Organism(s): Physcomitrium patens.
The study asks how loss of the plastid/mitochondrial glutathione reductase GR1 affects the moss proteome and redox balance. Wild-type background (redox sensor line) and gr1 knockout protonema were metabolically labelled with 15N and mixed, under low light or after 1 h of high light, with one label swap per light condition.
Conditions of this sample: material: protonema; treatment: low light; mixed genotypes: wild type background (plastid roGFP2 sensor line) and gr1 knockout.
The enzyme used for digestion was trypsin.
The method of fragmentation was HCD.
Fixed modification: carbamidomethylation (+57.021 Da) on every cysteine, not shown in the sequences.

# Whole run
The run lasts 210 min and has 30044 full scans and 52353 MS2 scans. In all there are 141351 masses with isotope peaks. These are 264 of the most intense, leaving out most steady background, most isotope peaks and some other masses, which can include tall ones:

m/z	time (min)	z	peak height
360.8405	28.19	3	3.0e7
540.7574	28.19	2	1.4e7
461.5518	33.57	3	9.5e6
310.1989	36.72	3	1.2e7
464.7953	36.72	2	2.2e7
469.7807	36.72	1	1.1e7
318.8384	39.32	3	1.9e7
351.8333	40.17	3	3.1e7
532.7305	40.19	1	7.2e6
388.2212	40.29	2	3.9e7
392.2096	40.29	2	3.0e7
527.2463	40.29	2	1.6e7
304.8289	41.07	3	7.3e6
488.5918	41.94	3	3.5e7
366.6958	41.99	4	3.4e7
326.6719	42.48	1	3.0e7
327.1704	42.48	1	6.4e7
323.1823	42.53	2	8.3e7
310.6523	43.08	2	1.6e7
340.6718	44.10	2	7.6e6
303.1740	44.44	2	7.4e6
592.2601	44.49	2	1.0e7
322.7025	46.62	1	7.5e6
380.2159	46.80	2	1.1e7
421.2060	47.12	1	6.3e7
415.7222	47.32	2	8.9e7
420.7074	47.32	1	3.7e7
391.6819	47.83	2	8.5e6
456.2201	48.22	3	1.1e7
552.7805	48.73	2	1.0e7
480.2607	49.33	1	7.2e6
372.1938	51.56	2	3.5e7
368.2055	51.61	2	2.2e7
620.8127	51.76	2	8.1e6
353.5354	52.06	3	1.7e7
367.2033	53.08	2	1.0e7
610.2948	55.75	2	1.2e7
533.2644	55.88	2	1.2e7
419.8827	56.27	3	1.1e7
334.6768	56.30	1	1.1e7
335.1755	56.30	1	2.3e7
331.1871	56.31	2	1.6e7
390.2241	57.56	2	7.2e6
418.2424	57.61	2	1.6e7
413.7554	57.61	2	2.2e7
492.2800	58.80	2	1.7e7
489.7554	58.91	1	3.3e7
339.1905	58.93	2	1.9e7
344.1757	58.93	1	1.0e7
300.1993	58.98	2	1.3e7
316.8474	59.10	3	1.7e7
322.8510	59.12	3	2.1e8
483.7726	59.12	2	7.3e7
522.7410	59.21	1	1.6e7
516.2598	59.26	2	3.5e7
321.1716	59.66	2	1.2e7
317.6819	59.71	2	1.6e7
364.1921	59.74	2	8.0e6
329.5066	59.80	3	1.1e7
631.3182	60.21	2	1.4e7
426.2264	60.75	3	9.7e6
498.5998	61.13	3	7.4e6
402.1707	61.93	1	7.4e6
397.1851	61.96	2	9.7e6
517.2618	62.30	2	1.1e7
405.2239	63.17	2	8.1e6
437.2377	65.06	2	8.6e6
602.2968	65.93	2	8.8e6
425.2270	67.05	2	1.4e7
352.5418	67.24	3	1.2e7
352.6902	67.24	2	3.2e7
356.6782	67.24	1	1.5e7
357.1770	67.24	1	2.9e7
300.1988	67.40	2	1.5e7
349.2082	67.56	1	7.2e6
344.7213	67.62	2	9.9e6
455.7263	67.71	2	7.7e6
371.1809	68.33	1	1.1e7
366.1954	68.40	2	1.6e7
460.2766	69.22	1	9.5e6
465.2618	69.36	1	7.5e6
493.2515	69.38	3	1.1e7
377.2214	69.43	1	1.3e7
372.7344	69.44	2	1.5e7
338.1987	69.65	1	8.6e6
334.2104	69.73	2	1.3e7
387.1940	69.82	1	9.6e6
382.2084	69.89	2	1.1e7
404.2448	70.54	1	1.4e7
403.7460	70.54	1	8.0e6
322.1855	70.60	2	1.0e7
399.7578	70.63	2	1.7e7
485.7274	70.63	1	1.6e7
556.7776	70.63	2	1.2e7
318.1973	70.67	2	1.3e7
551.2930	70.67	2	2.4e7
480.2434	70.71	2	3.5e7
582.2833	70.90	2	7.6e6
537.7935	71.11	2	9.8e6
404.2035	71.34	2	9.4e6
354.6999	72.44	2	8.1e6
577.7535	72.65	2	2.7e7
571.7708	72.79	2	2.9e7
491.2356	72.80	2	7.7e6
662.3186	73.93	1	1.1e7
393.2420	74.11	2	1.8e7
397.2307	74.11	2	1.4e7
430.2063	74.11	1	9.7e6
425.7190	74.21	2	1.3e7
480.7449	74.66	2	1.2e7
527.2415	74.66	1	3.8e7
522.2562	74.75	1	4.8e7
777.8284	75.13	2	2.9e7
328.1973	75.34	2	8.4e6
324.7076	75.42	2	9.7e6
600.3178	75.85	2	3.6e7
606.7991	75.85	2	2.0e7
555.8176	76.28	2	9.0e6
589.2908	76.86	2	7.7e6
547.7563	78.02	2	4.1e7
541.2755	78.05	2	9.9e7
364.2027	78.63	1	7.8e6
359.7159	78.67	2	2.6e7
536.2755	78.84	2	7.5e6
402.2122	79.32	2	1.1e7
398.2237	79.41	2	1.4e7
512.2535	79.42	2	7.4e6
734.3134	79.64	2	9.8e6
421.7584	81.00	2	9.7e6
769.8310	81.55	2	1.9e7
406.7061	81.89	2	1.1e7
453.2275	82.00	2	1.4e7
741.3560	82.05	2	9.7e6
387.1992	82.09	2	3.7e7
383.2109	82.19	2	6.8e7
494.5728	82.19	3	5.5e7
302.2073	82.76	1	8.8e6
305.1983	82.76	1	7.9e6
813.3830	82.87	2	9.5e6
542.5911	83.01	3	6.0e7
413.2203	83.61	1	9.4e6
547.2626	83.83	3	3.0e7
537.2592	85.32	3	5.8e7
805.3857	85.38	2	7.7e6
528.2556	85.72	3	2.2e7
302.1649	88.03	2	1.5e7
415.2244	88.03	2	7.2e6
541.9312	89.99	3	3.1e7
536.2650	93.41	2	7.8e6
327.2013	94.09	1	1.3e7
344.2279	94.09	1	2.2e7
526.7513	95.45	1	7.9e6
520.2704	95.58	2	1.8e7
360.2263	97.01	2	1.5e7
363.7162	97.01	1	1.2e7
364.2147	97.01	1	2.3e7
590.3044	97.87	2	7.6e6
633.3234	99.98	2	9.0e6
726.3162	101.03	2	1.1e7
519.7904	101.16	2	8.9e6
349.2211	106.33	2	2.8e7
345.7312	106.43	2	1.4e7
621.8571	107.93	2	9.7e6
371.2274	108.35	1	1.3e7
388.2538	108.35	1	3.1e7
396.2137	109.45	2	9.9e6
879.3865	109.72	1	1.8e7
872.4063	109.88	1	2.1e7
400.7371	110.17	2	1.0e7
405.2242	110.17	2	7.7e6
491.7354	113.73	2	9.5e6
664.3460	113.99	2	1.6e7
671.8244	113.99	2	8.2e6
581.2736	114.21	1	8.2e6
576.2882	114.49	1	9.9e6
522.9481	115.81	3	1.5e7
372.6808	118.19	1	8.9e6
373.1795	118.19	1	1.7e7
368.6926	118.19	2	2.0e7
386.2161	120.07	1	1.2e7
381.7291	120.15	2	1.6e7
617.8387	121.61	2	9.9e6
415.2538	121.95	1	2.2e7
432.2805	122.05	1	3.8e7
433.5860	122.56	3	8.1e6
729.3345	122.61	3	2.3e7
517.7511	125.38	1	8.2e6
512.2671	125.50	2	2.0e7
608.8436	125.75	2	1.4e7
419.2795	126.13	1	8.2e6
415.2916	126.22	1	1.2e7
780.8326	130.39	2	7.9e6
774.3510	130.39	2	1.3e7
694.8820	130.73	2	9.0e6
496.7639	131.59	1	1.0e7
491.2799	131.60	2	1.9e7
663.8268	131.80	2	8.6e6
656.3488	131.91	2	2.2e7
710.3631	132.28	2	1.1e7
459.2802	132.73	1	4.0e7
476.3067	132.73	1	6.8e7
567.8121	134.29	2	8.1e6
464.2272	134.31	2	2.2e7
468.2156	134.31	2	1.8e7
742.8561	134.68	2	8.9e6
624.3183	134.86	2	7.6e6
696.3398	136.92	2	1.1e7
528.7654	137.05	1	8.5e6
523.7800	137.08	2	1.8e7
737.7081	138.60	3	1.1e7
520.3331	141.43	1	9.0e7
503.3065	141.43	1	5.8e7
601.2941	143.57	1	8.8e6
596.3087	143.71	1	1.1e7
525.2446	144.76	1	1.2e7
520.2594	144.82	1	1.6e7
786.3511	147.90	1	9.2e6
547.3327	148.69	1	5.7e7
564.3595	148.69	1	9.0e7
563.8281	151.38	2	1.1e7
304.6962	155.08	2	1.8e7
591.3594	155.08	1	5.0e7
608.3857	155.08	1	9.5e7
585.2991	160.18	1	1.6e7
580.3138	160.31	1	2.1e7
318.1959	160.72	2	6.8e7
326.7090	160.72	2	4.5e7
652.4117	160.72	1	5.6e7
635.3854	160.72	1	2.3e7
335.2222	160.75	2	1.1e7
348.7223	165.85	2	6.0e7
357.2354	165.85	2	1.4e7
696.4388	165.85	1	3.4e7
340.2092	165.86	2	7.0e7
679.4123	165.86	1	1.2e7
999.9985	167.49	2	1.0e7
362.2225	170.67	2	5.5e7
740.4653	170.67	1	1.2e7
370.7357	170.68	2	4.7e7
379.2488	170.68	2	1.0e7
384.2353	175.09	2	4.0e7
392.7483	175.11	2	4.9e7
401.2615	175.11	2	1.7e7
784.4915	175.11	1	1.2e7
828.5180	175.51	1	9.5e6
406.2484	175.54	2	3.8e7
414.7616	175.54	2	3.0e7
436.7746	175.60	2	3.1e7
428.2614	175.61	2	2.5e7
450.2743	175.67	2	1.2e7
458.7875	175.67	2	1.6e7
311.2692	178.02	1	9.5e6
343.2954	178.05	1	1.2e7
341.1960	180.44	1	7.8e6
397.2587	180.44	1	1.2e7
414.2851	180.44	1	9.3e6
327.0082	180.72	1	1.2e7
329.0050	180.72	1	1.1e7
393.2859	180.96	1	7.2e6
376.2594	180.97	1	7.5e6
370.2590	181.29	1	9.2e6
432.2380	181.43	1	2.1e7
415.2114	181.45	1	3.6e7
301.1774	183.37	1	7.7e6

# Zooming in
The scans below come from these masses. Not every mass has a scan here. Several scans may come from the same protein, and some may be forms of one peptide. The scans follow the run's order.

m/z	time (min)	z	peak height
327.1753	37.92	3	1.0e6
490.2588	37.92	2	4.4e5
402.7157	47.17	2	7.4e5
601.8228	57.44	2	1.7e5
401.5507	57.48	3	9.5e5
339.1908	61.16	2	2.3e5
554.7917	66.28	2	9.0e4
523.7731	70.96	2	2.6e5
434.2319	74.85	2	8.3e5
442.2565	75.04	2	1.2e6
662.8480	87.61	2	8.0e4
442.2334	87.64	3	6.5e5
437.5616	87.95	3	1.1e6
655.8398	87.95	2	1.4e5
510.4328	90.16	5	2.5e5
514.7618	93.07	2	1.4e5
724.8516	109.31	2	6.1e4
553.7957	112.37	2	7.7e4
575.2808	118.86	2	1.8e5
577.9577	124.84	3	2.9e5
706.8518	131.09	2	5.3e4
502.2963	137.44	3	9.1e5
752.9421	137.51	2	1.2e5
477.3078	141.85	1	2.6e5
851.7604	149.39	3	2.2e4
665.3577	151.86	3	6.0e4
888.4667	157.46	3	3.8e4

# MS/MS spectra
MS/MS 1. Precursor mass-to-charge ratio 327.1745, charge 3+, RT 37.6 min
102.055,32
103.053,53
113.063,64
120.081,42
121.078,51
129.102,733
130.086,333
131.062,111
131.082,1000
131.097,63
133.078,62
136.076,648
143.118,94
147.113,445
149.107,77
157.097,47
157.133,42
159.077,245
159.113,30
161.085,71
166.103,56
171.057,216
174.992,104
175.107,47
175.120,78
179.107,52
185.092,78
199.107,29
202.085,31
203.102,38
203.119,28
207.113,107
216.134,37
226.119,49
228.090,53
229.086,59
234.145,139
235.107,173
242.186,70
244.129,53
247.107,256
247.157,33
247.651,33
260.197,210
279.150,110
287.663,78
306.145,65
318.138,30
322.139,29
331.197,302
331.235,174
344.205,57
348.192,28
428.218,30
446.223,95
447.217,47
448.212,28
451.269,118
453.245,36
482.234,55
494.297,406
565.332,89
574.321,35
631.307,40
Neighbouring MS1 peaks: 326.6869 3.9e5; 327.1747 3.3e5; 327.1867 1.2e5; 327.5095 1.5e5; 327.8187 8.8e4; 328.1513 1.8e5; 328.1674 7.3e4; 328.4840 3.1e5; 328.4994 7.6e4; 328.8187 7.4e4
ID: EYLKDPSK
Certainty: 0.99
Alternative assignments: none found
From: 60S acidic ribosomal protein P0 (LOC112284913, A9RZU5)
Fragment assignments:
102.055,32 a1
103.053,53 ?
113.063,64 ?
120.081,42 ?
121.078,51 ?
129.102,733 y1-H2O
130.086,333 y1-NH3
131.062,111 ?
131.082,1000 ?
131.097,63 ?
133.078,62 ?
136.076,648 Imm-Y
143.118,94 ?
147.113,445 y1
149.107,77 ?
157.097,47 y3-H2O 2+
157.133,42 ?
159.077,245 ?
159.113,30 ?
161.085,71 ?
166.103,56 y3 2+
171.057,216 ?
174.992,104 ?
175.107,47 ?
175.120,78 ?
179.107,52 ?
185.092,78 ?
199.107,29 ?
202.085,31 ?
203.102,38 ?
203.119,28 ?
207.113,107 ?
216.134,37 y2-H2O
226.119,49 ?
228.090,53 ?
229.086,59 ?
234.145,139 y2
235.107,173 ?
242.186,70 ?
244.129,53 ?
247.107,256 ?
247.157,33 ?
247.651,33 ?
260.197,210 ?
279.150,110 y5-NH3 2+
287.663,78 y5 2+
306.145,65 ?
318.138,30 ?
322.139,29 ?
331.197,302 y3
331.235,174 ?
344.205,57 y6 2+
348.192,28 ?
428.218,30 y4-H2O
446.223,95 y4
447.217,47 ?
448.212,28 ?
451.269,118 ?
453.245,36 ?
482.234,55 ?
494.297,406 ?
565.332,89 ?
574.321,35 y5
631.307,40 b5-H2O

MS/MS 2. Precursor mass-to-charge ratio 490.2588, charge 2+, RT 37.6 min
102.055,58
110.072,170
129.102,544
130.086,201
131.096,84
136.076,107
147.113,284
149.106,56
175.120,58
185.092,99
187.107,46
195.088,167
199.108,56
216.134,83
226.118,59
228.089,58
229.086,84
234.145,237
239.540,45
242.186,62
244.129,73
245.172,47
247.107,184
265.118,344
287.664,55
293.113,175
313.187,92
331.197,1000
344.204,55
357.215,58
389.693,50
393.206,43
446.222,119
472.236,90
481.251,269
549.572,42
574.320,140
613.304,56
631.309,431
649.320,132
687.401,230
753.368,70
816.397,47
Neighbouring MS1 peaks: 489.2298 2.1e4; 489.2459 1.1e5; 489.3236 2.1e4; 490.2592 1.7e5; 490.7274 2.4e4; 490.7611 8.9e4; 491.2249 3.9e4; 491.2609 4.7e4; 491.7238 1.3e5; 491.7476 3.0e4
Same neutral mass as scan 1, at another charge and at about the same time. The peaks in common include that scan's y1, y2, y3, y4, y5, y5 2+ and y6 2+.
ID: EYLKDPSK
Certainty: 0.99
Alternative assignments: none found
From: 60S acidic ribosomal protein P0 (LOC112284913, A9RZU5)
Fragment assignments:
102.055,58 a1
110.072,170 ?
129.102,544 y1-H2O
130.086,201 y1-NH3
131.096,84 ?
136.076,107 Imm-Y
147.113,284 y1
149.106,56 ?
175.120,58 ?
185.092,99 internal PS
187.107,46 ?
195.088,167 ?
199.108,56 ?
216.134,83 y2-H2O
226.118,59 ?
228.089,58 ?
229.086,84 ?
234.145,237 y2
239.540,45 ?
242.186,62 internal LK
244.129,73 internal KD
245.172,47 ?
247.107,184 ?
265.118,344 a2
287.664,55 y5 2+
293.113,175 b2
313.187,92 y3-H2O
331.197,1000 y3
344.204,55 y6 2+
357.215,58 internal LKD
389.693,50 ?
393.206,43 ?
446.222,119 y4
472.236,90 ?
481.251,269 p-H2O 2+
549.572,42 ?
574.320,140 y5
613.304,56 ?
631.309,431 b5-H2O
649.320,132 b5
687.401,230 y6
753.368,70 ?
816.397,47 ?

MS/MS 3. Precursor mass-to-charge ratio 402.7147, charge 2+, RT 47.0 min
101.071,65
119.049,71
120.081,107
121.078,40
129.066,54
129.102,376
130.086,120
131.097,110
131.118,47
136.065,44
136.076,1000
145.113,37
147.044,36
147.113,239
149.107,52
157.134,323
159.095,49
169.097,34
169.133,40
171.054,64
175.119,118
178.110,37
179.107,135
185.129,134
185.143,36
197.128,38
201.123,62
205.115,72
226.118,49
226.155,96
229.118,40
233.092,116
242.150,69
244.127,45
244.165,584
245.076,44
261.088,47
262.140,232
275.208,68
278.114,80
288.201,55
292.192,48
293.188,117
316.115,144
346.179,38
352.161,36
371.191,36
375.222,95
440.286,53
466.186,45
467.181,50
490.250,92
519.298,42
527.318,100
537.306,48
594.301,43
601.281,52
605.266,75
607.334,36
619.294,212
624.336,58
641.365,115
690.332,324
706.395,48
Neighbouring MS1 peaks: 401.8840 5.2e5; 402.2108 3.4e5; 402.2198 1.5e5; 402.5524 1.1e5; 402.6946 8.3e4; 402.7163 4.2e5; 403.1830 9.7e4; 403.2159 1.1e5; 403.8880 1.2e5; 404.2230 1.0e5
ID: YNSPVPK
Certainty: 0.95
Alternative assignments: none found
From: mitochondrial processing peptidase (LOC112293601, A9SI85)
Fragment assignments:
101.071,65 ?
119.049,71 ?
120.081,107 ?
121.078,40 ?
129.066,54 ?
129.102,376 y1-H2O
130.086,120 y1-NH3
131.097,110 ?
131.118,47 ?
136.065,44 ?
136.076,1000 Imm-Y
145.113,37 ?
147.044,36 ?
147.113,239 y1
149.107,52 ?
157.134,323 ?
159.095,49 ?
169.097,34 ?
169.133,40 ?
171.054,64 ?
175.119,118 ?
178.110,37 ?
179.107,135 ?
185.129,134 ?
185.143,36 ?
197.128,38 ?
201.123,62 ?
205.115,72 ?
226.118,49 ?
226.155,96 y2-H2O
229.118,40 ?
233.092,116 ?
242.150,69 ?
244.127,45 ?
244.165,584 y2
245.076,44 ?
261.088,47 b2-NH3
262.140,232 ?
275.208,68 ?
278.114,80 b2
288.201,55 ?
292.192,48 ?
293.188,117 ?
316.115,144 ?
346.179,38 ?
352.161,36 ?
371.191,36 ?
375.222,95 ?
440.286,53 y4
466.186,45 ?
467.181,50 ?
490.250,92 ?
519.298,42 ?
527.318,100 y5
537.306,48 ?
594.301,43 ?
601.281,52 ?
605.266,75 ?
607.334,36 ?
619.294,212 ?
624.336,58 y6-NH3
641.365,115 y6
690.332,324 ?
706.395,48 ?

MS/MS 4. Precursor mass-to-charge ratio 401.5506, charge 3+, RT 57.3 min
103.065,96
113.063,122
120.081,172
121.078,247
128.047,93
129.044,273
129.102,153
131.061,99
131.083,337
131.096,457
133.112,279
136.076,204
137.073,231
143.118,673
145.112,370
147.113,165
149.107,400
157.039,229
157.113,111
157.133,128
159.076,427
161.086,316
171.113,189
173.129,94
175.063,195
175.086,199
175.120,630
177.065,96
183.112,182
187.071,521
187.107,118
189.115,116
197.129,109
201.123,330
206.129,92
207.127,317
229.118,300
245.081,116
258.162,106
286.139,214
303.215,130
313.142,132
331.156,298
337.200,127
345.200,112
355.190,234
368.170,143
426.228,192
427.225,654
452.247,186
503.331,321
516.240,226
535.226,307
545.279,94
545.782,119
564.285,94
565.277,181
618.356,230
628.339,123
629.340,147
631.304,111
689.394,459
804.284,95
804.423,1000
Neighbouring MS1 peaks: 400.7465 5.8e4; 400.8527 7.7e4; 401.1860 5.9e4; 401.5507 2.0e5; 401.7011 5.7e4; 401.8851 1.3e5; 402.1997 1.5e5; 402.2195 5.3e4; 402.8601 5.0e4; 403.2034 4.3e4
ID: IDAVDADTVKR
Certainty: 0.99
Alternative assignments: none found
From: mitochondrial processing peptidase (LOC112293601, A9SI85)
Fragment assignments:
103.065,96 ?
113.063,122 ?
120.081,172 ?
121.078,247 ?
128.047,93 ?
129.044,273 ?
129.102,153 ?
131.061,99 ?
131.083,337 ?
131.096,457 ?
133.112,279 ?
136.076,204 ?
137.073,231 ?
143.118,673 ?
145.112,370 ?
147.113,165 ?
149.107,400 ?
157.039,229 ?
157.113,111 ?
157.133,128 ?
159.076,427 ?
161.086,316 ?
171.113,189 ?
173.129,94 ?
175.063,195 ?
175.086,199 ?
175.120,630 y1
177.065,96 ?
183.112,182 ?
187.071,521 ?
187.107,118 ?
189.115,116 ?
197.129,109 ?
201.123,330 a2
206.129,92 ?
207.127,317 ?
229.118,300 b2
245.081,116 ?
258.162,106 ?
286.139,214 internal DAV
303.215,130 y2
313.142,132 ?
331.156,298 ?
337.200,127 ?
345.200,112 y6 2+
355.190,234 ?
368.170,143 ?
426.228,192 ?
427.225,654 ?
452.247,186 y8 2+
503.331,321 y4
516.240,226 ?
535.226,307 ?
545.279,94 y10 2+
545.782,119 y10 2+ iso1
564.285,94 ?
565.277,181 ?
618.356,230 y5
628.339,123 ?
629.340,147 ?
631.304,111 ?
689.394,459 y6
804.284,95 ?
804.423,1000 y7

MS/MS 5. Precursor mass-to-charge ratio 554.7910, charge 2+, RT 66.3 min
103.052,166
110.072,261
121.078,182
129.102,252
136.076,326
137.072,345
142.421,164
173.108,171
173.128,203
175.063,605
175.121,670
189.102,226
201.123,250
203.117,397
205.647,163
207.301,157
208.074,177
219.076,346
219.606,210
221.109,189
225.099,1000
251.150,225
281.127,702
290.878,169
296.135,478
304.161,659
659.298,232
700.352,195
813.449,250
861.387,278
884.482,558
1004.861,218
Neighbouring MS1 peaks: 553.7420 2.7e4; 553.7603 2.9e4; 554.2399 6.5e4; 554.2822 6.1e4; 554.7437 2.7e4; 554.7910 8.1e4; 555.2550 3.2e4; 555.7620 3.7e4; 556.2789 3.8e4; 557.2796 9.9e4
ID: SHALALPDER
Certainty: 0.99
Alternative assignments: none found
From: mitochondrial processing peptidase (LOC112293601, A9SI85)
Fragment assignments:
103.052,166 ?
110.072,261 Imm-H
121.078,182 ?
129.102,252 ?
136.076,326 ?
137.072,345 ?
142.421,164 ?
173.108,171 ?
173.128,203 ?
175.063,605 ?
175.121,670 y1
189.102,226 ?
201.123,250 ?
203.117,397 ?
205.647,163 ?
207.301,157 ?
208.074,177 ?
219.076,346 ?
219.606,210 ?
221.109,189 ?
225.099,1000 b2
251.150,225 ?
281.127,702 ?
290.878,169 ?
296.135,478 b3
304.161,659 y2
659.298,232 ?
700.352,195 y6
813.449,250 y7
861.387,278 ?
884.482,558 y8
1004.861,218 ?

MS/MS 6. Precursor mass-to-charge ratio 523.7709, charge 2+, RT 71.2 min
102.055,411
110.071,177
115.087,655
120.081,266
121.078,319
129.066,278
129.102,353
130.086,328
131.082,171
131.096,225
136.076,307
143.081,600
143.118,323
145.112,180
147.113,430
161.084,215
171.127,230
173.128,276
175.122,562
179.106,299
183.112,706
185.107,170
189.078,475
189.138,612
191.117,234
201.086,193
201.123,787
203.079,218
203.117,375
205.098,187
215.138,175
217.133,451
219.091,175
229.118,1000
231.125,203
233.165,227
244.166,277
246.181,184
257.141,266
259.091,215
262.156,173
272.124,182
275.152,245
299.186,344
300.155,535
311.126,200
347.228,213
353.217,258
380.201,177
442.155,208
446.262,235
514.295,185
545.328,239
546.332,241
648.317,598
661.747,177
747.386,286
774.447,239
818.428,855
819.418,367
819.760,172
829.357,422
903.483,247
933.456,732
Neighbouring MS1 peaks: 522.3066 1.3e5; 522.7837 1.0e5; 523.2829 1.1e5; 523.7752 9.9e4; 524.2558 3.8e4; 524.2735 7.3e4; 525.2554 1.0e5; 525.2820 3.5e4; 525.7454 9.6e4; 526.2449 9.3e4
Relative to scan 4, the neutral mass is about 156.10 Da lighter. The peaks in common include that scan's b2. Moved by the same mass: scan 4's y2 to 147.113 (y1 here), y4 to 347.228 (y3 here), y7 to 648.317 (y6 here).
ID: IDAVDADTVK
Certainty: 0.99
Alternative assignments: none found
From: mitochondrial processing peptidase (LOC112293601, A9SI85)
Fragment assignments:
102.055,411 ?
110.071,177 ?
115.087,655 ?
120.081,266 ?
121.078,319 ?
129.066,278 ?
129.102,353 y1-H2O
130.086,328 y1-NH3
131.082,171 ?
131.096,225 ?
136.076,307 ?
143.081,600 ?
143.118,323 ?
145.112,180 ?
147.113,430 y1
161.084,215 ?
171.127,230 ?
173.128,276 ?
175.122,562 ?
179.106,299 ?
183.112,706 ?
185.107,170 ?
189.078,475 ?
189.138,612 ?
191.117,234 ?
201.086,193 ?
201.123,787 a2
203.079,218 ?
203.117,375 ?
205.098,187 ?
215.138,175 ?
217.133,451 ?
219.091,175 ?
229.118,1000 b2
231.125,203 ?
233.165,227 ?
244.166,277 ?
246.181,184 y2
257.141,266 ?
259.091,215 ?
262.156,173 ?
272.124,182 ?
275.152,245 ?
299.186,344 ?
300.155,535 b3
311.126,200 ?
347.228,213 y3
353.217,258 ?
380.201,177 ?
442.155,208 ?
446.262,235 ?
514.295,185 ?
545.328,239 ?
546.332,241 ?
648.317,598 y6
661.747,177 ?
747.386,286 y7
774.447,239 ?
818.428,855 y8
819.418,367 ?
819.760,172 ?
829.357,422 ?
903.483,247 ?
933.456,732 y9

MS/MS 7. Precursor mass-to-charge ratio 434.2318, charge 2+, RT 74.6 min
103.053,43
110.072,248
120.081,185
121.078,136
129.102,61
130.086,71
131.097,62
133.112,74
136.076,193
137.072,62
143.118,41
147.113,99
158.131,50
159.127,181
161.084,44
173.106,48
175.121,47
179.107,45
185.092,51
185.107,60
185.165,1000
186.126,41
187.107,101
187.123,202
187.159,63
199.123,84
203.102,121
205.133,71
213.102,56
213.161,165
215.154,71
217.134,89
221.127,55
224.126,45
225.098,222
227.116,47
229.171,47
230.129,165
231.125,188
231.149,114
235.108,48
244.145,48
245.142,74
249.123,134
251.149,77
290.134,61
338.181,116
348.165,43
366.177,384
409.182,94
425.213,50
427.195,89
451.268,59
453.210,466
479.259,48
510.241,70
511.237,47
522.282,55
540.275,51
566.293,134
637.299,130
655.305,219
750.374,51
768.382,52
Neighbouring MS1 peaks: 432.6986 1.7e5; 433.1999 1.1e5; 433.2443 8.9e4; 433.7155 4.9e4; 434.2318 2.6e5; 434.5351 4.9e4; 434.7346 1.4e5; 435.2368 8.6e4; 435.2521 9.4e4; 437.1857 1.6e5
ID: VIDLHSPS
Certainty: 0.99
Alternative assignments: none found
From: Small ribosomal subunit protein uS10 domain-containing protein (LOC112292201, A0A2K1JDZ4)
Fragment assignments:
103.053,43 ?
110.072,248 Imm-H
120.081,185 ?
121.078,136 ?
129.102,61 ?
130.086,71 ?
131.097,62 ?
133.112,74 ?
136.076,193 ?
137.072,62 ?
143.118,41 ?
147.113,99 ?
158.131,50 ?
159.127,181 ?
161.084,44 ?
173.106,48 ?
175.121,47 ?
179.107,45 ?
185.092,51 y2-H2O
185.107,60 ?
185.165,1000 a2
186.126,41 ?
187.107,101 ?
187.123,202 ?
187.159,63 ?
199.123,84 ?
203.102,121 y2
205.133,71 ?
213.102,56 ?
213.161,165 b2
215.154,71 ?
217.134,89 ?
221.127,55 ?
224.126,45 ?
225.098,222 ?
227.116,47 ?
229.171,47 ?
230.129,165 ?
231.125,188 ?
231.149,114 ?
235.108,48 ?
244.145,48 ?
245.142,74 ?
249.123,134 ?
251.149,77 ?
290.134,61 y3
338.181,116 internal LHS
348.165,43 ?
366.177,384 internal DLH
409.182,94 y4-H2O
425.213,50 ?
427.195,89 y4
451.268,59 ?
453.210,466 internal DLHS
479.259,48 internal IDLH
510.241,70 ?
511.237,47 ?
522.282,55 ?
540.275,51 y5
566.293,134 ?
637.299,130 y6-H2O
655.305,219 y6
750.374,51 y7-H2O
768.382,52 y7

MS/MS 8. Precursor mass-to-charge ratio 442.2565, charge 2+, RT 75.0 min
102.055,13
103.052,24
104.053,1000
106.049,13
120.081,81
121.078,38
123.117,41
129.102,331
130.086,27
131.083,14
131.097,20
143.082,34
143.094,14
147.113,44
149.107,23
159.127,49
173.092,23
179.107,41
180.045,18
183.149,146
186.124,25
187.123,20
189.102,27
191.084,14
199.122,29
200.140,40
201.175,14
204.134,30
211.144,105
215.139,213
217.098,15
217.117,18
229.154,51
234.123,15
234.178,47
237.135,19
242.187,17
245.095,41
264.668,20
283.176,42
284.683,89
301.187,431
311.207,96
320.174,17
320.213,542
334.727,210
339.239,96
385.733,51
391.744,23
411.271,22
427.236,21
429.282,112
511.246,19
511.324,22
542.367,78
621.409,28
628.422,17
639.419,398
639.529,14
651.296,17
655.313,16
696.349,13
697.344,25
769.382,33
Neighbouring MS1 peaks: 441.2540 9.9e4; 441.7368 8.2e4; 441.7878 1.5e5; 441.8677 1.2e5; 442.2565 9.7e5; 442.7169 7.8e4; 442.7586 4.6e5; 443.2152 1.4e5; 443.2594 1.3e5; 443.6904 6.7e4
ID: (ac)-AMPIKPGK
Certainty: 0.99
Alternative assignments: none found
From: Small ribosomal subunit protein uS10 domain-containing protein (LOC112292201, A0A2K1JDZ4)
Fragment assignments:
102.055,13 ?
103.052,24 ?
104.053,1000 Imm-M
106.049,13 ?
120.081,81 ?
121.078,38 ?
123.117,41 ?
129.102,331 y1-H2O
130.086,27 y1-NH3
131.083,14 ?
131.097,20 ?
143.082,34 ?
143.094,14 ?
147.113,44 y1
149.107,23 ?
159.127,49 ?
173.092,23 ?
179.107,41 ?
180.045,18 ?
183.149,146 internal PI-CO
186.124,25 y2-H2O
187.123,20 ?
189.102,27 ?
191.084,14 ?
199.122,29 ?
200.140,40 ?
201.175,14 ?
204.134,30 y2
211.144,105 internal PI
215.139,213 ?
217.098,15 a2
217.117,18 ?
229.154,51 ?
234.123,15 ?
234.178,47 ?
237.135,19 ?
242.187,17 internal IK
245.095,41 b2
264.668,20 ?
283.176,42 y3-H2O
284.683,89 ?
301.187,431 y3
311.207,96 ?
320.174,17 ?
320.213,542 y6 2+
334.727,210 ?
339.239,96 internal PIK
385.733,51 y7 2+
391.744,23 ?
411.271,22 y4-H2O
427.236,21 ?
429.282,112 y4
511.246,19 ?
511.324,22 ?
542.367,78 y5
621.409,28 ?
628.422,17 ?
639.419,398 y6
639.529,14 ?
651.296,17 ?
655.313,16 ?
696.349,13 ?
697.344,25 ?
769.382,33 ?

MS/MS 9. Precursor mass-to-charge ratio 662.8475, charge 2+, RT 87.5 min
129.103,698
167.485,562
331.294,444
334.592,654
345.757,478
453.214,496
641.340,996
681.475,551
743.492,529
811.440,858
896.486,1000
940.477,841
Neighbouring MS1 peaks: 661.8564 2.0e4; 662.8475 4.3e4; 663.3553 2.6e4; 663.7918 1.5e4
ID: VGVEEAVETVHR
Certainty: 0.90
Alternative assignments: none found
From: a variant or close relative of Small ribosomal subunit protein uS10 domain-containing protein (LOC112292201, A0A2K1JDZ4)
Fragment assignments:
129.103,698 a2
167.485,562 ?
331.294,444 ?
334.592,654 ?
345.757,478 ?
453.214,496 ?
641.340,996 y5
681.475,551 ?
743.492,529 ?
811.440,858 y7
896.486,1000 ?
940.477,841 y8

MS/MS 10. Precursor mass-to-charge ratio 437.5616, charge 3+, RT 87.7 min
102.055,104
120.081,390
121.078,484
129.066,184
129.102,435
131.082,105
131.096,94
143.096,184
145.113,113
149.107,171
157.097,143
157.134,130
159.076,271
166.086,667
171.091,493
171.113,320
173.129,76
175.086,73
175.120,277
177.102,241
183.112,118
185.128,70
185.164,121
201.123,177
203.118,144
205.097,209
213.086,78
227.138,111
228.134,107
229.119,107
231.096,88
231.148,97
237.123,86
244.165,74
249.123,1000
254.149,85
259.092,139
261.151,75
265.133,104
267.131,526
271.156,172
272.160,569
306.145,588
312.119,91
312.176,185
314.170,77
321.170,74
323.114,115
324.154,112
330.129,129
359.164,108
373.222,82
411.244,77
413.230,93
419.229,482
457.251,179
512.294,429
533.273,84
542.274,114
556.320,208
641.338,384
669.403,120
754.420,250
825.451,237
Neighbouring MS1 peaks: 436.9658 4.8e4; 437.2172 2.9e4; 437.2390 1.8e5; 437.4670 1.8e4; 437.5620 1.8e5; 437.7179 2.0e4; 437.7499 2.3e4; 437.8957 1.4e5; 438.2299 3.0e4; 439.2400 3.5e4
ID: AGVEEAIETVHR
Certainty: 0.99
Alternative assignments: none found
From: Small ribosomal subunit protein uS10 domain-containing protein (LOC112292201, A0A2K1JDZ4)
Fragment assignments:
102.055,104 Imm-E
120.081,390 ?
121.078,484 ?
129.066,184 b2
129.102,435 ?
131.082,105 ?
131.096,94 ?
143.096,184 ?
145.113,113 ?
149.107,171 ?
157.097,143 ?
157.134,130 ?
159.076,271 ?
166.086,667 ?
171.091,493 ?
171.113,320 ?
173.129,76 ?
175.086,73 ?
175.120,277 y1
177.102,241 ?
183.112,118 ?
185.128,70 ?
185.164,121 ?
201.123,177 ?
203.118,144 ?
205.097,209 ?
213.086,78 ?
227.138,111 ?
228.134,107 b3
229.119,107 ?
231.096,88 ?
231.148,97 ?
237.123,86 ?
244.165,74 ?
249.123,1000 ?
254.149,85 ?
259.092,139 ?
261.151,75 ?
265.133,104 ?
267.131,526 ?
271.156,172 ?
272.160,569 ?
306.145,588 ?
312.119,91 ?
312.176,185 y2
314.170,77 ?
321.170,74 y5 2+
323.114,115 ?
324.154,112 ?
330.129,129 ?
359.164,108 ?
373.222,82 ?
411.244,77 y3
413.230,93 y7 2+
419.229,482 ?
457.251,179 ?
512.294,429 y4
533.273,84 y9-H2O 2+
542.274,114 y9 2+
556.320,208 ?
641.338,384 y5
669.403,120 ?
754.420,250 y6
825.451,237 y7

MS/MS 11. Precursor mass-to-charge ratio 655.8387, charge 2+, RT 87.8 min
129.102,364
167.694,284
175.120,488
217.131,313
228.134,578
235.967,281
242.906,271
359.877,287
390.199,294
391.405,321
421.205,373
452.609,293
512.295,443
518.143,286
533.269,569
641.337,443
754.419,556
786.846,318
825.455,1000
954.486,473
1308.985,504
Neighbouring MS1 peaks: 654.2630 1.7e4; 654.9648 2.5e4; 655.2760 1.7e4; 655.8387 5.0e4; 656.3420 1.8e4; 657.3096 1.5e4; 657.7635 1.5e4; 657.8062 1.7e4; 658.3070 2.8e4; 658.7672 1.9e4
The same neutral mass as scan 10, in a different charge state and at about the same time. Shared peaks include that scan's b3, y1, y4, y5, y6 and y7.
ID: AGVEEAIETVHR
Certainty: 0.99
Alternative assignments: none found
From: Small ribosomal subunit protein uS10 domain-containing protein (LOC112292201, A0A2K1JDZ4)
Fragment assignments:
129.102,364 ?
167.694,284 ?
175.120,488 y1
217.131,313 ?
228.134,578 b3
235.967,281 ?
242.906,271 ?
359.877,287 ?
390.199,294 ?
391.405,321 ?
421.205,373 ?
452.609,293 ?
512.295,443 y4
518.143,286 ?
533.269,569 y9-H2O 2+
641.337,443 y5
754.419,556 y6
786.846,318 ?
825.455,1000 y7
954.486,473 y8
1308.985,504 ?

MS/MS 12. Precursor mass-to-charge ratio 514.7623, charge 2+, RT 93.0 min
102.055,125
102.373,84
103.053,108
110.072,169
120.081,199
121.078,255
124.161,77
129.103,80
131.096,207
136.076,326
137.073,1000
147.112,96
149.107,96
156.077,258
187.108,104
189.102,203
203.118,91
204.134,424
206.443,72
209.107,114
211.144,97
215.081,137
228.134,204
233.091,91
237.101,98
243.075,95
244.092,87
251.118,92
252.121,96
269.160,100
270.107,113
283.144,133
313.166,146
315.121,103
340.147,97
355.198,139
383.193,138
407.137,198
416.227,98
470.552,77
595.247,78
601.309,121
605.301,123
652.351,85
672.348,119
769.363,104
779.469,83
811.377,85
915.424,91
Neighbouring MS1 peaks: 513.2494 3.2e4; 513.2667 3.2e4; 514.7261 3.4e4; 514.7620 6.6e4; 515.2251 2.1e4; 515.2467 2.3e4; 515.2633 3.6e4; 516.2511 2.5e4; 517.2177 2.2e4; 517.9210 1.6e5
ID: INEAGQFLH
Certainty: 0.99
Alternative assignments: none found
From: Zeta-carotene desaturase (LOC112294714, A0A2K1J337)
Fragment assignments:
102.055,125 Imm-E
102.373,84 ?
103.053,108 ?
110.072,169 Imm-H
120.081,199 Imm-F
121.078,255 ?
124.161,77 ?
129.103,80 ?
131.096,207 ?
136.076,326 ?
137.073,1000 ?
147.112,96 ?
149.107,96 ?
156.077,258 y1
187.108,104 ?
189.102,203 ?
203.118,91 ?
204.134,424 ?
206.443,72 ?
209.107,114 ?
211.144,97 ?
215.081,137 ?
228.134,204 b2
233.091,91 ?
237.101,98 ?
243.075,95 ?
244.092,87 ?
251.118,92 ?
252.121,96 ?
269.160,100 y2
270.107,113 ?
283.144,133 ?
313.166,146 ?
315.121,103 ?
340.147,97 b3-NH3
355.198,139 ?
383.193,138 ?
407.137,198 ?
416.227,98 y3
470.552,77 ?
595.247,78 ?
601.309,121 y5
605.301,123 ?
652.351,85 ?
672.348,119 y6
769.363,104 ?
779.469,83 ?
811.377,85 ?
915.424,91 y8

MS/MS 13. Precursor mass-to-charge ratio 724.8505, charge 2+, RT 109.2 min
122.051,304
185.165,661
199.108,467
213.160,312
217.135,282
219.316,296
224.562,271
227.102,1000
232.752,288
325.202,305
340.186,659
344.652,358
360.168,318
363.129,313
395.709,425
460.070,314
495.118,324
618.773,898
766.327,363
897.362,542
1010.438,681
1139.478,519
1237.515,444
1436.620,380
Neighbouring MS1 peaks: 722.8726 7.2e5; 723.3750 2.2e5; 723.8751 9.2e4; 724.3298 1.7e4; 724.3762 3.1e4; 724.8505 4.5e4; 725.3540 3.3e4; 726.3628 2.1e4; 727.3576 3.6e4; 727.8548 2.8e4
ID: VLPELMSNSDSEK
Certainty: 0.90
Alternative assignments: none found
From: PhnB-like domain-containing protein (LOC112273297, A9T544)
Fragment assignments:
122.051,304 ?
185.165,661 a2
199.108,467 ?
213.160,312 b2
217.135,282 ?
219.316,296 ?
224.562,271 ?
227.102,1000 ?
232.752,288 ?
325.202,305 ?
340.186,659 internal LPE
344.652,358 ?
360.168,318 ?
363.129,313 ?
395.709,425 ?
460.070,314 ?
495.118,324 ?
618.773,898 y11 2+
766.327,363 y7
897.362,542 y8
1010.438,681 y9
1139.478,519 y10
1237.515,444 ?
1436.620,380 ?

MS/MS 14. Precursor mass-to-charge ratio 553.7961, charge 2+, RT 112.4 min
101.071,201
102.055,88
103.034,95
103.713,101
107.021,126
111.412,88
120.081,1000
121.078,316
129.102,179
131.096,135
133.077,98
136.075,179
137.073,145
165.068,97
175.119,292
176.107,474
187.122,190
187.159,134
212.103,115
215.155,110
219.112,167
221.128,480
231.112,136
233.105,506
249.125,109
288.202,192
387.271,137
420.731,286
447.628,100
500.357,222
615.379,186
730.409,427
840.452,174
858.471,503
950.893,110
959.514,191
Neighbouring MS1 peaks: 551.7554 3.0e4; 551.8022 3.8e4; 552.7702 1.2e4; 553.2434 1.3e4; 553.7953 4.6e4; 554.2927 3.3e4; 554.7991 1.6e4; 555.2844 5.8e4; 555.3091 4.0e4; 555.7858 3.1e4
ID: FTQDDIVLR
Certainty: 0.99
Alternative assignments: none found
From: a variant or close relative of Biotin carboxylase (LOC112276517, A0A2K1IFI4)
Fragment assignments:
101.071,201 Imm-Q
102.055,88 ?
103.034,95 ?
103.713,101 ?
107.021,126 ?
111.412,88 ?
120.081,1000 Imm-F
121.078,316 ?
129.102,179 ?
131.096,135 ?
133.077,98 ?
136.075,179 ?
137.073,145 ?
165.068,97 ?
175.119,292 y1
176.107,474 ?
187.122,190 ?
187.159,134 ?
212.103,115 ?
215.155,110 ?
219.112,167 ?
221.128,480 a2
231.112,136 b2-H2O
233.105,506 ?
249.125,109 b2
288.202,192 y2
387.271,137 y3
420.731,286 y7-H2O 2+
447.628,100 ?
500.357,222 y4
615.379,186 y5
730.409,427 y6
840.452,174 y7-H2O
858.471,503 y7
950.893,110 ?
959.514,191 y8

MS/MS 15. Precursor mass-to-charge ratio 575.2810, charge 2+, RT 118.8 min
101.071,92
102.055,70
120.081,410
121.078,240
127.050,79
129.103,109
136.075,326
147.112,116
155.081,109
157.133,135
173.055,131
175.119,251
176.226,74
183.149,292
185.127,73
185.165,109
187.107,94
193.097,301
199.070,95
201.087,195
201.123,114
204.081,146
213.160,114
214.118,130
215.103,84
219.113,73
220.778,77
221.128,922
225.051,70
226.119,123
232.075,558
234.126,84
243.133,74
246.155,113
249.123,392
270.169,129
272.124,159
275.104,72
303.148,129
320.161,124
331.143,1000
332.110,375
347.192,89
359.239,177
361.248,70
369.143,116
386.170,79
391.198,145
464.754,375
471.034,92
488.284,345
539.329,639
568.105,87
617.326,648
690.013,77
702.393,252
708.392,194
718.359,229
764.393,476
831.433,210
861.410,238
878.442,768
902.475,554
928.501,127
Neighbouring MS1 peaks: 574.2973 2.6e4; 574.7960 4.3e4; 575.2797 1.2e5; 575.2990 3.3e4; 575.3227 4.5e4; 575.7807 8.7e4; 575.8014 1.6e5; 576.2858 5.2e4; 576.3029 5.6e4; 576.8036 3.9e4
ID: GDVNFEELAR
Certainty: 0.99
Alternative assignments: none found
From: AAA+ ATPase domain-containing protein (LOC112282892, A0A2K1KKM5)
Fragment assignments:
101.071,92 ?
102.055,70 Imm-E
120.081,410 Imm-F
121.078,240 ?
127.050,79 ?
129.103,109 ?
136.075,326 ?
147.112,116 ?
155.081,109 ?
157.133,135 ?
173.055,131 b2
175.119,251 y1
176.226,74 ?
183.149,292 ?
185.127,73 ?
185.165,109 ?
187.107,94 ?
193.097,301 ?
199.070,95 ?
201.087,195 ?
201.123,114 ?
204.081,146 ?
213.160,114 ?
214.118,130 ?
215.103,84 ?
219.113,73 ?
220.778,77 ?
221.128,922 ?
225.051,70 ?
226.119,123 ?
232.075,558 ?
234.126,84 ?
243.133,74 ?
246.155,113 y2
249.123,392 ?
270.169,129 ?
272.124,159 b3
275.104,72 ?
303.148,129 ?
320.161,124 ?
331.143,1000 ?
332.110,375 ?
347.192,89 ?
359.239,177 y3
361.248,70 ?
369.143,116 b4-NH3
386.170,79 b4
391.198,145 ?
464.754,375 ?
471.034,92 ?
488.284,345 y4
539.329,639 ?
568.105,87 ?
617.326,648 y5
690.013,77 ?
702.393,252 ?
708.392,194 ?
718.359,229 ?
764.393,476 y6
831.433,210 ?
861.410,238 y7-NH3
878.442,768 y7
902.475,554 ?
928.501,127 ?

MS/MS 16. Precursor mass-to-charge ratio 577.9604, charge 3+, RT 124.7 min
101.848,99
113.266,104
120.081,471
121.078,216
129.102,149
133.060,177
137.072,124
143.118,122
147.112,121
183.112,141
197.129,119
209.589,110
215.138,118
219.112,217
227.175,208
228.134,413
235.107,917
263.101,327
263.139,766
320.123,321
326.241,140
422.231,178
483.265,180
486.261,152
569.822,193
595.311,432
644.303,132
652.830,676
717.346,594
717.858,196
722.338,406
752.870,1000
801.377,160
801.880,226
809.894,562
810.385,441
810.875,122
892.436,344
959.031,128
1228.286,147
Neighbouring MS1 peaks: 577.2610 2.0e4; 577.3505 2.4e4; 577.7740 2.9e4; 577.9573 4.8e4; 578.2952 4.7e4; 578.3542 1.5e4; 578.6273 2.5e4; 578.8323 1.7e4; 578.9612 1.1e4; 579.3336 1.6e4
ID: INAEDAFQGFRPGPGR
Certainty: 0.99
Alternative assignments: none found
From: Biotin carboxylase (LOC112276517, A0A2K1IFI4)
Fragment assignments:
101.848,99 ?
113.266,104 ?
120.081,471 Imm-F
121.078,216 ?
129.102,149 ?
133.060,177 ?
137.072,124 ?
143.118,122 ?
147.112,121 ?
183.112,141 ?
197.129,119 ?
209.589,110 ?
215.138,118 ?
219.112,217 internal AF
227.175,208 ?
228.134,413 b2
235.107,917 ?
263.101,327 ?
263.139,766 ?
320.123,321 ?
326.241,140 ?
422.231,178 y8 2+
483.265,180 y5
486.261,152 y9 2+
569.822,193 ?
595.311,432 y11 2+
644.303,132 y12-NH3 2+
652.830,676 y12 2+
717.346,594 y13 2+
717.858,196 ?
722.338,406 ?
752.870,1000 y14 2+
801.377,160 y15-NH3 2+
801.880,226 y15-NH3 2+ iso1
809.894,562 y15 2+
810.385,441 ?
810.875,122 ?
892.436,344 ?
959.031,128 ?
1228.286,147 ?

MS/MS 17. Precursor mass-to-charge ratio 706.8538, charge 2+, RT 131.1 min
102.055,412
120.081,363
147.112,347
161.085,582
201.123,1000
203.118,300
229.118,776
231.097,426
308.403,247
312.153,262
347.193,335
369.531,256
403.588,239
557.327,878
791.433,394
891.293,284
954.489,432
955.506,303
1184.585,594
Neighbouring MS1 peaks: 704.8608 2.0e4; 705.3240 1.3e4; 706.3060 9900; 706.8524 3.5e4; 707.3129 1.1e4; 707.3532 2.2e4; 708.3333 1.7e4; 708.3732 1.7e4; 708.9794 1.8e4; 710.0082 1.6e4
ID: VETEYSFPLAEK
Certainty: 0.99
Alternative assignments: none found
From: 60S acidic ribosomal protein P0 (LOC112284913, A9RZU5)
Fragment assignments:
102.055,412 Imm-E
120.081,363 Imm-F
147.112,347 y1
161.085,582 ?
201.123,1000 a2
203.118,300 ?
229.118,776 b2
231.097,426 internal ET
308.403,247 ?
312.153,262 b3-H2O
347.193,335 y3
369.531,256 ?
403.588,239 ?
557.327,878 y5
791.433,394 y7
891.293,284 ?
954.489,432 y8
955.506,303 ?
1184.585,594 y10

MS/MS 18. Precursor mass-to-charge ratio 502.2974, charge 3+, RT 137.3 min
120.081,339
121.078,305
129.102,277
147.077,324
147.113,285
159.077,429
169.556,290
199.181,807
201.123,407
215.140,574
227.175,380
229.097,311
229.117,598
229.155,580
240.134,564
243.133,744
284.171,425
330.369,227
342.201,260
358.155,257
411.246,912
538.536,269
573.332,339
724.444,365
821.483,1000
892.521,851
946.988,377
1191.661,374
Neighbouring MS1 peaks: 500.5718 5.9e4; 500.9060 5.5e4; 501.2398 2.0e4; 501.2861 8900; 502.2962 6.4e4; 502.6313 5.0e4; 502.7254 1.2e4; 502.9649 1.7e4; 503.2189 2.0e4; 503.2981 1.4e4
ID: GTVEIIAPVELVHK
Certainty: 0.90
Alternative assignments: none found
From: 60S acidic ribosomal protein P0 (LOC112284913, A9RZU5)
Fragment assignments:
120.081,339 ?
121.078,305 ?
129.102,277 y1-H2O
147.077,324 ?
147.113,285 y1
159.077,429 b2
169.556,290 ?
199.181,807 ?
201.123,407 ?
215.140,574 ?
227.175,380 ?
229.097,311 ?
229.117,598 ?
229.155,580 ?
240.134,564 b3-H2O
243.133,744 ?
284.171,425 y2
330.369,227 ?
342.201,260 internal VEI
358.155,257 ?
411.246,912 y7 2+
538.536,269 ?
573.332,339 ?
724.444,365 ?
821.483,1000 y7
892.521,851 y8
946.988,377 ?
1191.661,374 ?

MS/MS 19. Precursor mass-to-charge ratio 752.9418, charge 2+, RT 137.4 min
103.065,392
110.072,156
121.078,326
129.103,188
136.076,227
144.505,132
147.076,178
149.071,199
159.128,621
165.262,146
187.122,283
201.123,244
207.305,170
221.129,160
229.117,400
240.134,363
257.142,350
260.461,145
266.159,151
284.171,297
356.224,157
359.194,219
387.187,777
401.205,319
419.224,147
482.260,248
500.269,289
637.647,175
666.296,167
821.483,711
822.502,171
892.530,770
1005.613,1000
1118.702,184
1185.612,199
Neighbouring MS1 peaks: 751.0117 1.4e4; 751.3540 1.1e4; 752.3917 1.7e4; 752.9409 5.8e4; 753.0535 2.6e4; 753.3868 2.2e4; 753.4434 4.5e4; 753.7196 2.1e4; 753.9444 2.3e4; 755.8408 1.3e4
The same neutral mass as scan 18, in a different charge state and at about the same time. Recurring here: scan 18's y2, y7 and y8.
ID: GTVEIIAPVELVHK
Certainty: 0.90
Alternative assignments: none found
From: 60S acidic ribosomal protein P0 (LOC112284913, A9RZU5)
Fragment assignments:
103.065,392 ?
110.072,156 Imm-H
121.078,326 ?
129.103,188 y1-H2O
136.076,227 ?
144.505,132 ?
147.076,178 ?
149.071,199 ?
159.128,621 ?
165.262,146 ?
187.122,283 ?
201.123,244 internal TV
207.305,170 ?
221.129,160 ?
229.117,400 internal VE
240.134,363 b3-H2O
257.142,350 ?
260.461,145 ?
266.159,151 y2-H2O
284.171,297 y2
356.224,157 ?
359.194,219 a4
387.187,777 b4
401.205,319 ?
419.224,147 ?
482.260,248 b5-H2O
500.269,289 b5
637.647,175 ?
666.296,167 ?
821.483,711 y7
822.502,171 ?
892.530,770 y8
1005.613,1000 y9
1118.702,184 y10
1185.612,199 ?

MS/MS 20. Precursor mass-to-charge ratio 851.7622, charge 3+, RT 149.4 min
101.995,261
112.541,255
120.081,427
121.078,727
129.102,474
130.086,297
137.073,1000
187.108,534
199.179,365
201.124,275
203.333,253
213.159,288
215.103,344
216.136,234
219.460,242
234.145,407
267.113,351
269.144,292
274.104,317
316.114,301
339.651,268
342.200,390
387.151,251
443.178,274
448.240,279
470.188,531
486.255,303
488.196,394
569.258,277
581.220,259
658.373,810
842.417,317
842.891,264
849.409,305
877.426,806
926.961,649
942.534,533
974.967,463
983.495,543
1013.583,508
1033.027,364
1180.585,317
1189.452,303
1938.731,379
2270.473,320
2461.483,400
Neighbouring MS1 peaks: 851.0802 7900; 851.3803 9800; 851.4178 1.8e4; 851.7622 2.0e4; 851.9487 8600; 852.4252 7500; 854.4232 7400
ID: VDGDTVLVADVSSNFCSKPIDVSK isolated at M+1
Certainty: 0.90
Alternative assignments: none found
From: phosphoserine transaminase (LOC112286763, A0A2K1K3B7)
Fragment assignments:
101.995,261 ?
112.541,255 ?
120.081,427 Imm-F
121.078,727 ?
129.102,474 y1-H2O
130.086,297 y1-NH3
137.073,1000 ?
187.108,534 a2
199.179,365 ?
201.124,275 internal TV
203.333,253 ?
213.159,288 internal VL
215.103,344 b2
216.136,234 y2-H2O
219.460,242 ?
234.145,407 y2
267.113,351 ?
269.144,292 ?
274.104,317 internal GDT
316.114,301 ?
339.651,268 ?
342.200,390 ?
387.151,251 b4
443.178,274 ?
448.240,279 y4
470.188,531 b5-H2O
486.255,303 ?
488.196,394 b5
569.258,277 b6-H2O
581.220,259 ?
658.373,810 y6
842.417,317 ?
842.891,264 ?
849.409,305 ?
877.426,806 y16 2+
926.961,649 y17 2+
942.534,533 ?
974.967,463 ?
983.495,543 y18 2+
1013.583,508 ?
1033.027,364 y19 2+
1180.585,317 y10
1189.452,303 ?
1938.731,379 ?
2270.473,320 ?
2461.483,400 ?

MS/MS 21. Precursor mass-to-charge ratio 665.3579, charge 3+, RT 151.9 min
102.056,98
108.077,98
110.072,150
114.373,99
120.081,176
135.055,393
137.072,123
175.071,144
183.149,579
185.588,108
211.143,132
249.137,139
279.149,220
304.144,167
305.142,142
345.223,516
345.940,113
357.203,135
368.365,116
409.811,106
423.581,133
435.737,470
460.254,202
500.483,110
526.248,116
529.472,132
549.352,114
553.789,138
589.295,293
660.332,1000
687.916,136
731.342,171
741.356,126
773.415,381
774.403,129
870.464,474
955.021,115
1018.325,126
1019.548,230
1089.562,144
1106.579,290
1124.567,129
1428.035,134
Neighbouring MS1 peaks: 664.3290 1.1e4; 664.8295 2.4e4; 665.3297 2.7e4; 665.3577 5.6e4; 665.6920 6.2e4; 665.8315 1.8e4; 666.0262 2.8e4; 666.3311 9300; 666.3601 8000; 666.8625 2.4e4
ID: SSLLLHLDGTSPIAEDIGR
Certainty: 0.90
Alternative assignments: none found
From: mitochondrial processing peptidase (LOC112293601, A9SI85)
Fragment assignments:
102.056,98 Imm-E
108.077,98 ?
110.072,150 Imm-H
114.373,99 ?
120.081,176 ?
135.055,393 ?
137.072,123 ?
175.071,144 b2
183.149,579 internal PI-CO
185.588,108 ?
211.143,132 internal PI
249.137,139 ?
279.149,220 ?
304.144,167 ?
305.142,142 ?
345.223,516 y3
345.940,113 ?
357.203,135 ?
368.365,116 ?
409.811,106 ?
423.581,133 ?
435.737,470 y8 2+
460.254,202 y4
500.483,110 ?
526.248,116 internal PIAED
529.472,132 ?
549.352,114 ?
553.789,138 ?
589.295,293 y5
660.332,1000 y6
687.916,136 ?
731.342,171 ?
741.356,126 ?
773.415,381 y7
774.403,129 ?
870.464,474 y8
955.021,115 ?
1018.325,126 ?
1019.548,230 b10-H2O
1089.562,144 ?
1106.579,290 b11-H2O
1124.567,129 ?
1428.035,134 ?

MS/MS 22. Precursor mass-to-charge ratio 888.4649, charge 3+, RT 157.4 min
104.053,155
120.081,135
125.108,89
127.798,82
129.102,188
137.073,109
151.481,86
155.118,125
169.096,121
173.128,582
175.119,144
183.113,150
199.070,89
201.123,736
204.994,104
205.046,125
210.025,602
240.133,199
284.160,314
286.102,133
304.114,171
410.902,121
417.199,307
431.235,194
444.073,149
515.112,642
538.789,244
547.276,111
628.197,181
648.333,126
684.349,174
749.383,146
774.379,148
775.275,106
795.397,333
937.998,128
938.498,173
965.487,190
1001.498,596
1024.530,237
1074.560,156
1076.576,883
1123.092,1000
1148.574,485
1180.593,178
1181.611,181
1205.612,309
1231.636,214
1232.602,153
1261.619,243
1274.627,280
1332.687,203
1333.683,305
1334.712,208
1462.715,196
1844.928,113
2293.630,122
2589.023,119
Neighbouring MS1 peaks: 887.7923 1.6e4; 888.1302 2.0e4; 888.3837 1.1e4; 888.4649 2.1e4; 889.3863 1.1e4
ID: LSTDPTTAAELVEKEPAIFTGSEVR isolated at M+2
Certainty: 0.99
Alternative assignments: none found
From: mitochondrial processing peptidase (LOC112293601, A9SI85)
Fragment assignments:
104.053,155 ?
120.081,135 Imm-F
125.108,89 ?
127.798,82 ?
129.102,188 ?
137.073,109 ?
151.481,86 ?
155.118,125 ?
169.096,121 internal PA
173.128,582 a2
175.119,144 y1
183.113,150 b2-H2O
199.070,89 ?
201.123,736 b2
204.994,104 ?
205.046,125 ?
210.025,602 ?
240.133,199 ?
284.160,314 b3-H2O
286.102,133 internal STD-H2O
304.114,171 internal STD
410.902,121 ?
417.199,307 b4
431.235,194 ?
444.073,149 ?
515.112,642 ?
538.789,244 y10 2+
547.276,111 y5
628.197,181 ?
648.333,126 y6
684.349,174 ?
749.383,146 ?
774.379,148 ?
775.275,106 ?
795.397,333 y7
937.998,128 y17 2+
938.498,173 y17 2+ iso1
965.487,190 ?
1001.498,596 ?
1024.530,237 ?
1074.560,156 y20 2+
1076.576,883 y10
1123.092,1000 y21 2+
1148.574,485 ?
1180.593,178 y22 2+
1181.611,181 b12-H2O
1205.612,309 y11
1231.636,214 ?
1232.602,153 ?
1261.619,243 ?
1274.627,280 y24 2+
1332.687,203 ?
1333.683,305 ?
1334.712,208 ?
1462.715,196 ?
1844.928,113 ?
2293.630,122 ?
2589.023,119 ?

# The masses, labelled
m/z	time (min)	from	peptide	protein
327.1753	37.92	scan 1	EYLKDPSK	60S acidic ribosomal protein P0 (A9RZU5)
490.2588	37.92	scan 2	EYLKDPSK	60S acidic ribosomal protein P0 (A9RZU5)
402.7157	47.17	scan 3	YNSPVPK	mitochondrial processing peptidase (A9SI85)
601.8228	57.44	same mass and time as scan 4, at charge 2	IDAVDADTVKR	mitochondrial processing peptidase (A9SI85)
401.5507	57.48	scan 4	IDAVDADTVKR	mitochondrial processing peptidase (A9SI85)
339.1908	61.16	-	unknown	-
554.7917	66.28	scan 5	SHALALPDER	mitochondrial processing peptidase (A9SI85)
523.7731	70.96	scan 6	IDAVDADTVK	mitochondrial processing peptidase (A9SI85)
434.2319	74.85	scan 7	VIDLHSPS	Small ribosomal subunit protein uS10 domain-containing protein (A0A2K1JDZ4)
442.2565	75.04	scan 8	(ac)-AMPIKPGK	Small ribosomal subunit protein uS10 domain-containing protein (A0A2K1JDZ4)
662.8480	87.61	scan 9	VGVEEAVETVHR	a variant or close relative of Small ribosomal subunit protein uS10 domain-containing protein (A0A2K1JDZ4)
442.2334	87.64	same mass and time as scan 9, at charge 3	VGVEEAVETVHR	a variant or close relative of Small ribosomal subunit protein uS10 domain-containing protein (A0A2K1JDZ4)
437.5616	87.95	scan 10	AGVEEAIETVHR	Small ribosomal subunit protein uS10 domain-containing protein (A0A2K1JDZ4)
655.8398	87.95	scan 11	AGVEEAIETVHR	Small ribosomal subunit protein uS10 domain-containing protein (A0A2K1JDZ4)
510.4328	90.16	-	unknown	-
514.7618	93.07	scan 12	INEAGQFLH	Zeta-carotene desaturase (A0A2K1J337)
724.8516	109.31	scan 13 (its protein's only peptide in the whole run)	VLPELMSNSDSEK	PhnB-like domain-containing protein (A9T544) (rests on one peptide)
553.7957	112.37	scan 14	FTQDDIVLR	a variant or close relative of Biotin carboxylase (A0A2K1IFI4)
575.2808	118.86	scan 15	GDVNFEELAR	AAA+ ATPase domain-containing protein (A0A2K1KKM5)
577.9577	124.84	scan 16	INAEDAFQGFRPGPGR	Biotin carboxylase (A0A2K1IFI4)
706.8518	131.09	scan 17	VETEYSFPLAEK	60S acidic ribosomal protein P0 (A9RZU5)
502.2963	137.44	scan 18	GTVEIIAPVELVHK	60S acidic ribosomal protein P0 (A9RZU5)
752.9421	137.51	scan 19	GTVEIIAPVELVHK	60S acidic ribosomal protein P0 (A9RZU5)
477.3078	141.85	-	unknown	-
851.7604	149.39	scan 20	VDGDTVLVADVSSNFCSKPIDVSK isolated at M+1	phosphoserine transaminase (A0A2K1K3B7)
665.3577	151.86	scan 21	SSLLLHLDGTSPIAEDIGR	mitochondrial processing peptidase (A9SI85)
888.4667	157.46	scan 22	LSTDPTTAAELVEKEPAIFTGSEVR isolated at M+2	mitochondrial processing peptidase (A9SI85)

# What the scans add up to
- Scans 1, 2, 17, 18 and 19: 3 peptides of 60S acidic ribosomal protein P0 (LOC112284913, A9RZU5). These scans cover residues 153-166, 256-267 and 270-277 of its 319 residues.
- Scans 3, 4, 5, 6, 21 and 22: 6 peptides of mitochondrial processing peptidase (LOC112293601, A9SI85). These scans cover residues 30-39, 43-49, 268-292, 413-431 and 449-459 of its 496 residues.
- Scans 7, 8, 9, 10 and 11: 4 peptides of Small ribosomal subunit protein uS10 domain-containing protein (LOC112292201, A0A2K1JDZ4) or of its close relatives.
- Scans 14 and 16: 2 peptides of Biotin carboxylase (LOC112276517, A0A2K1IFI4) or of its close relatives.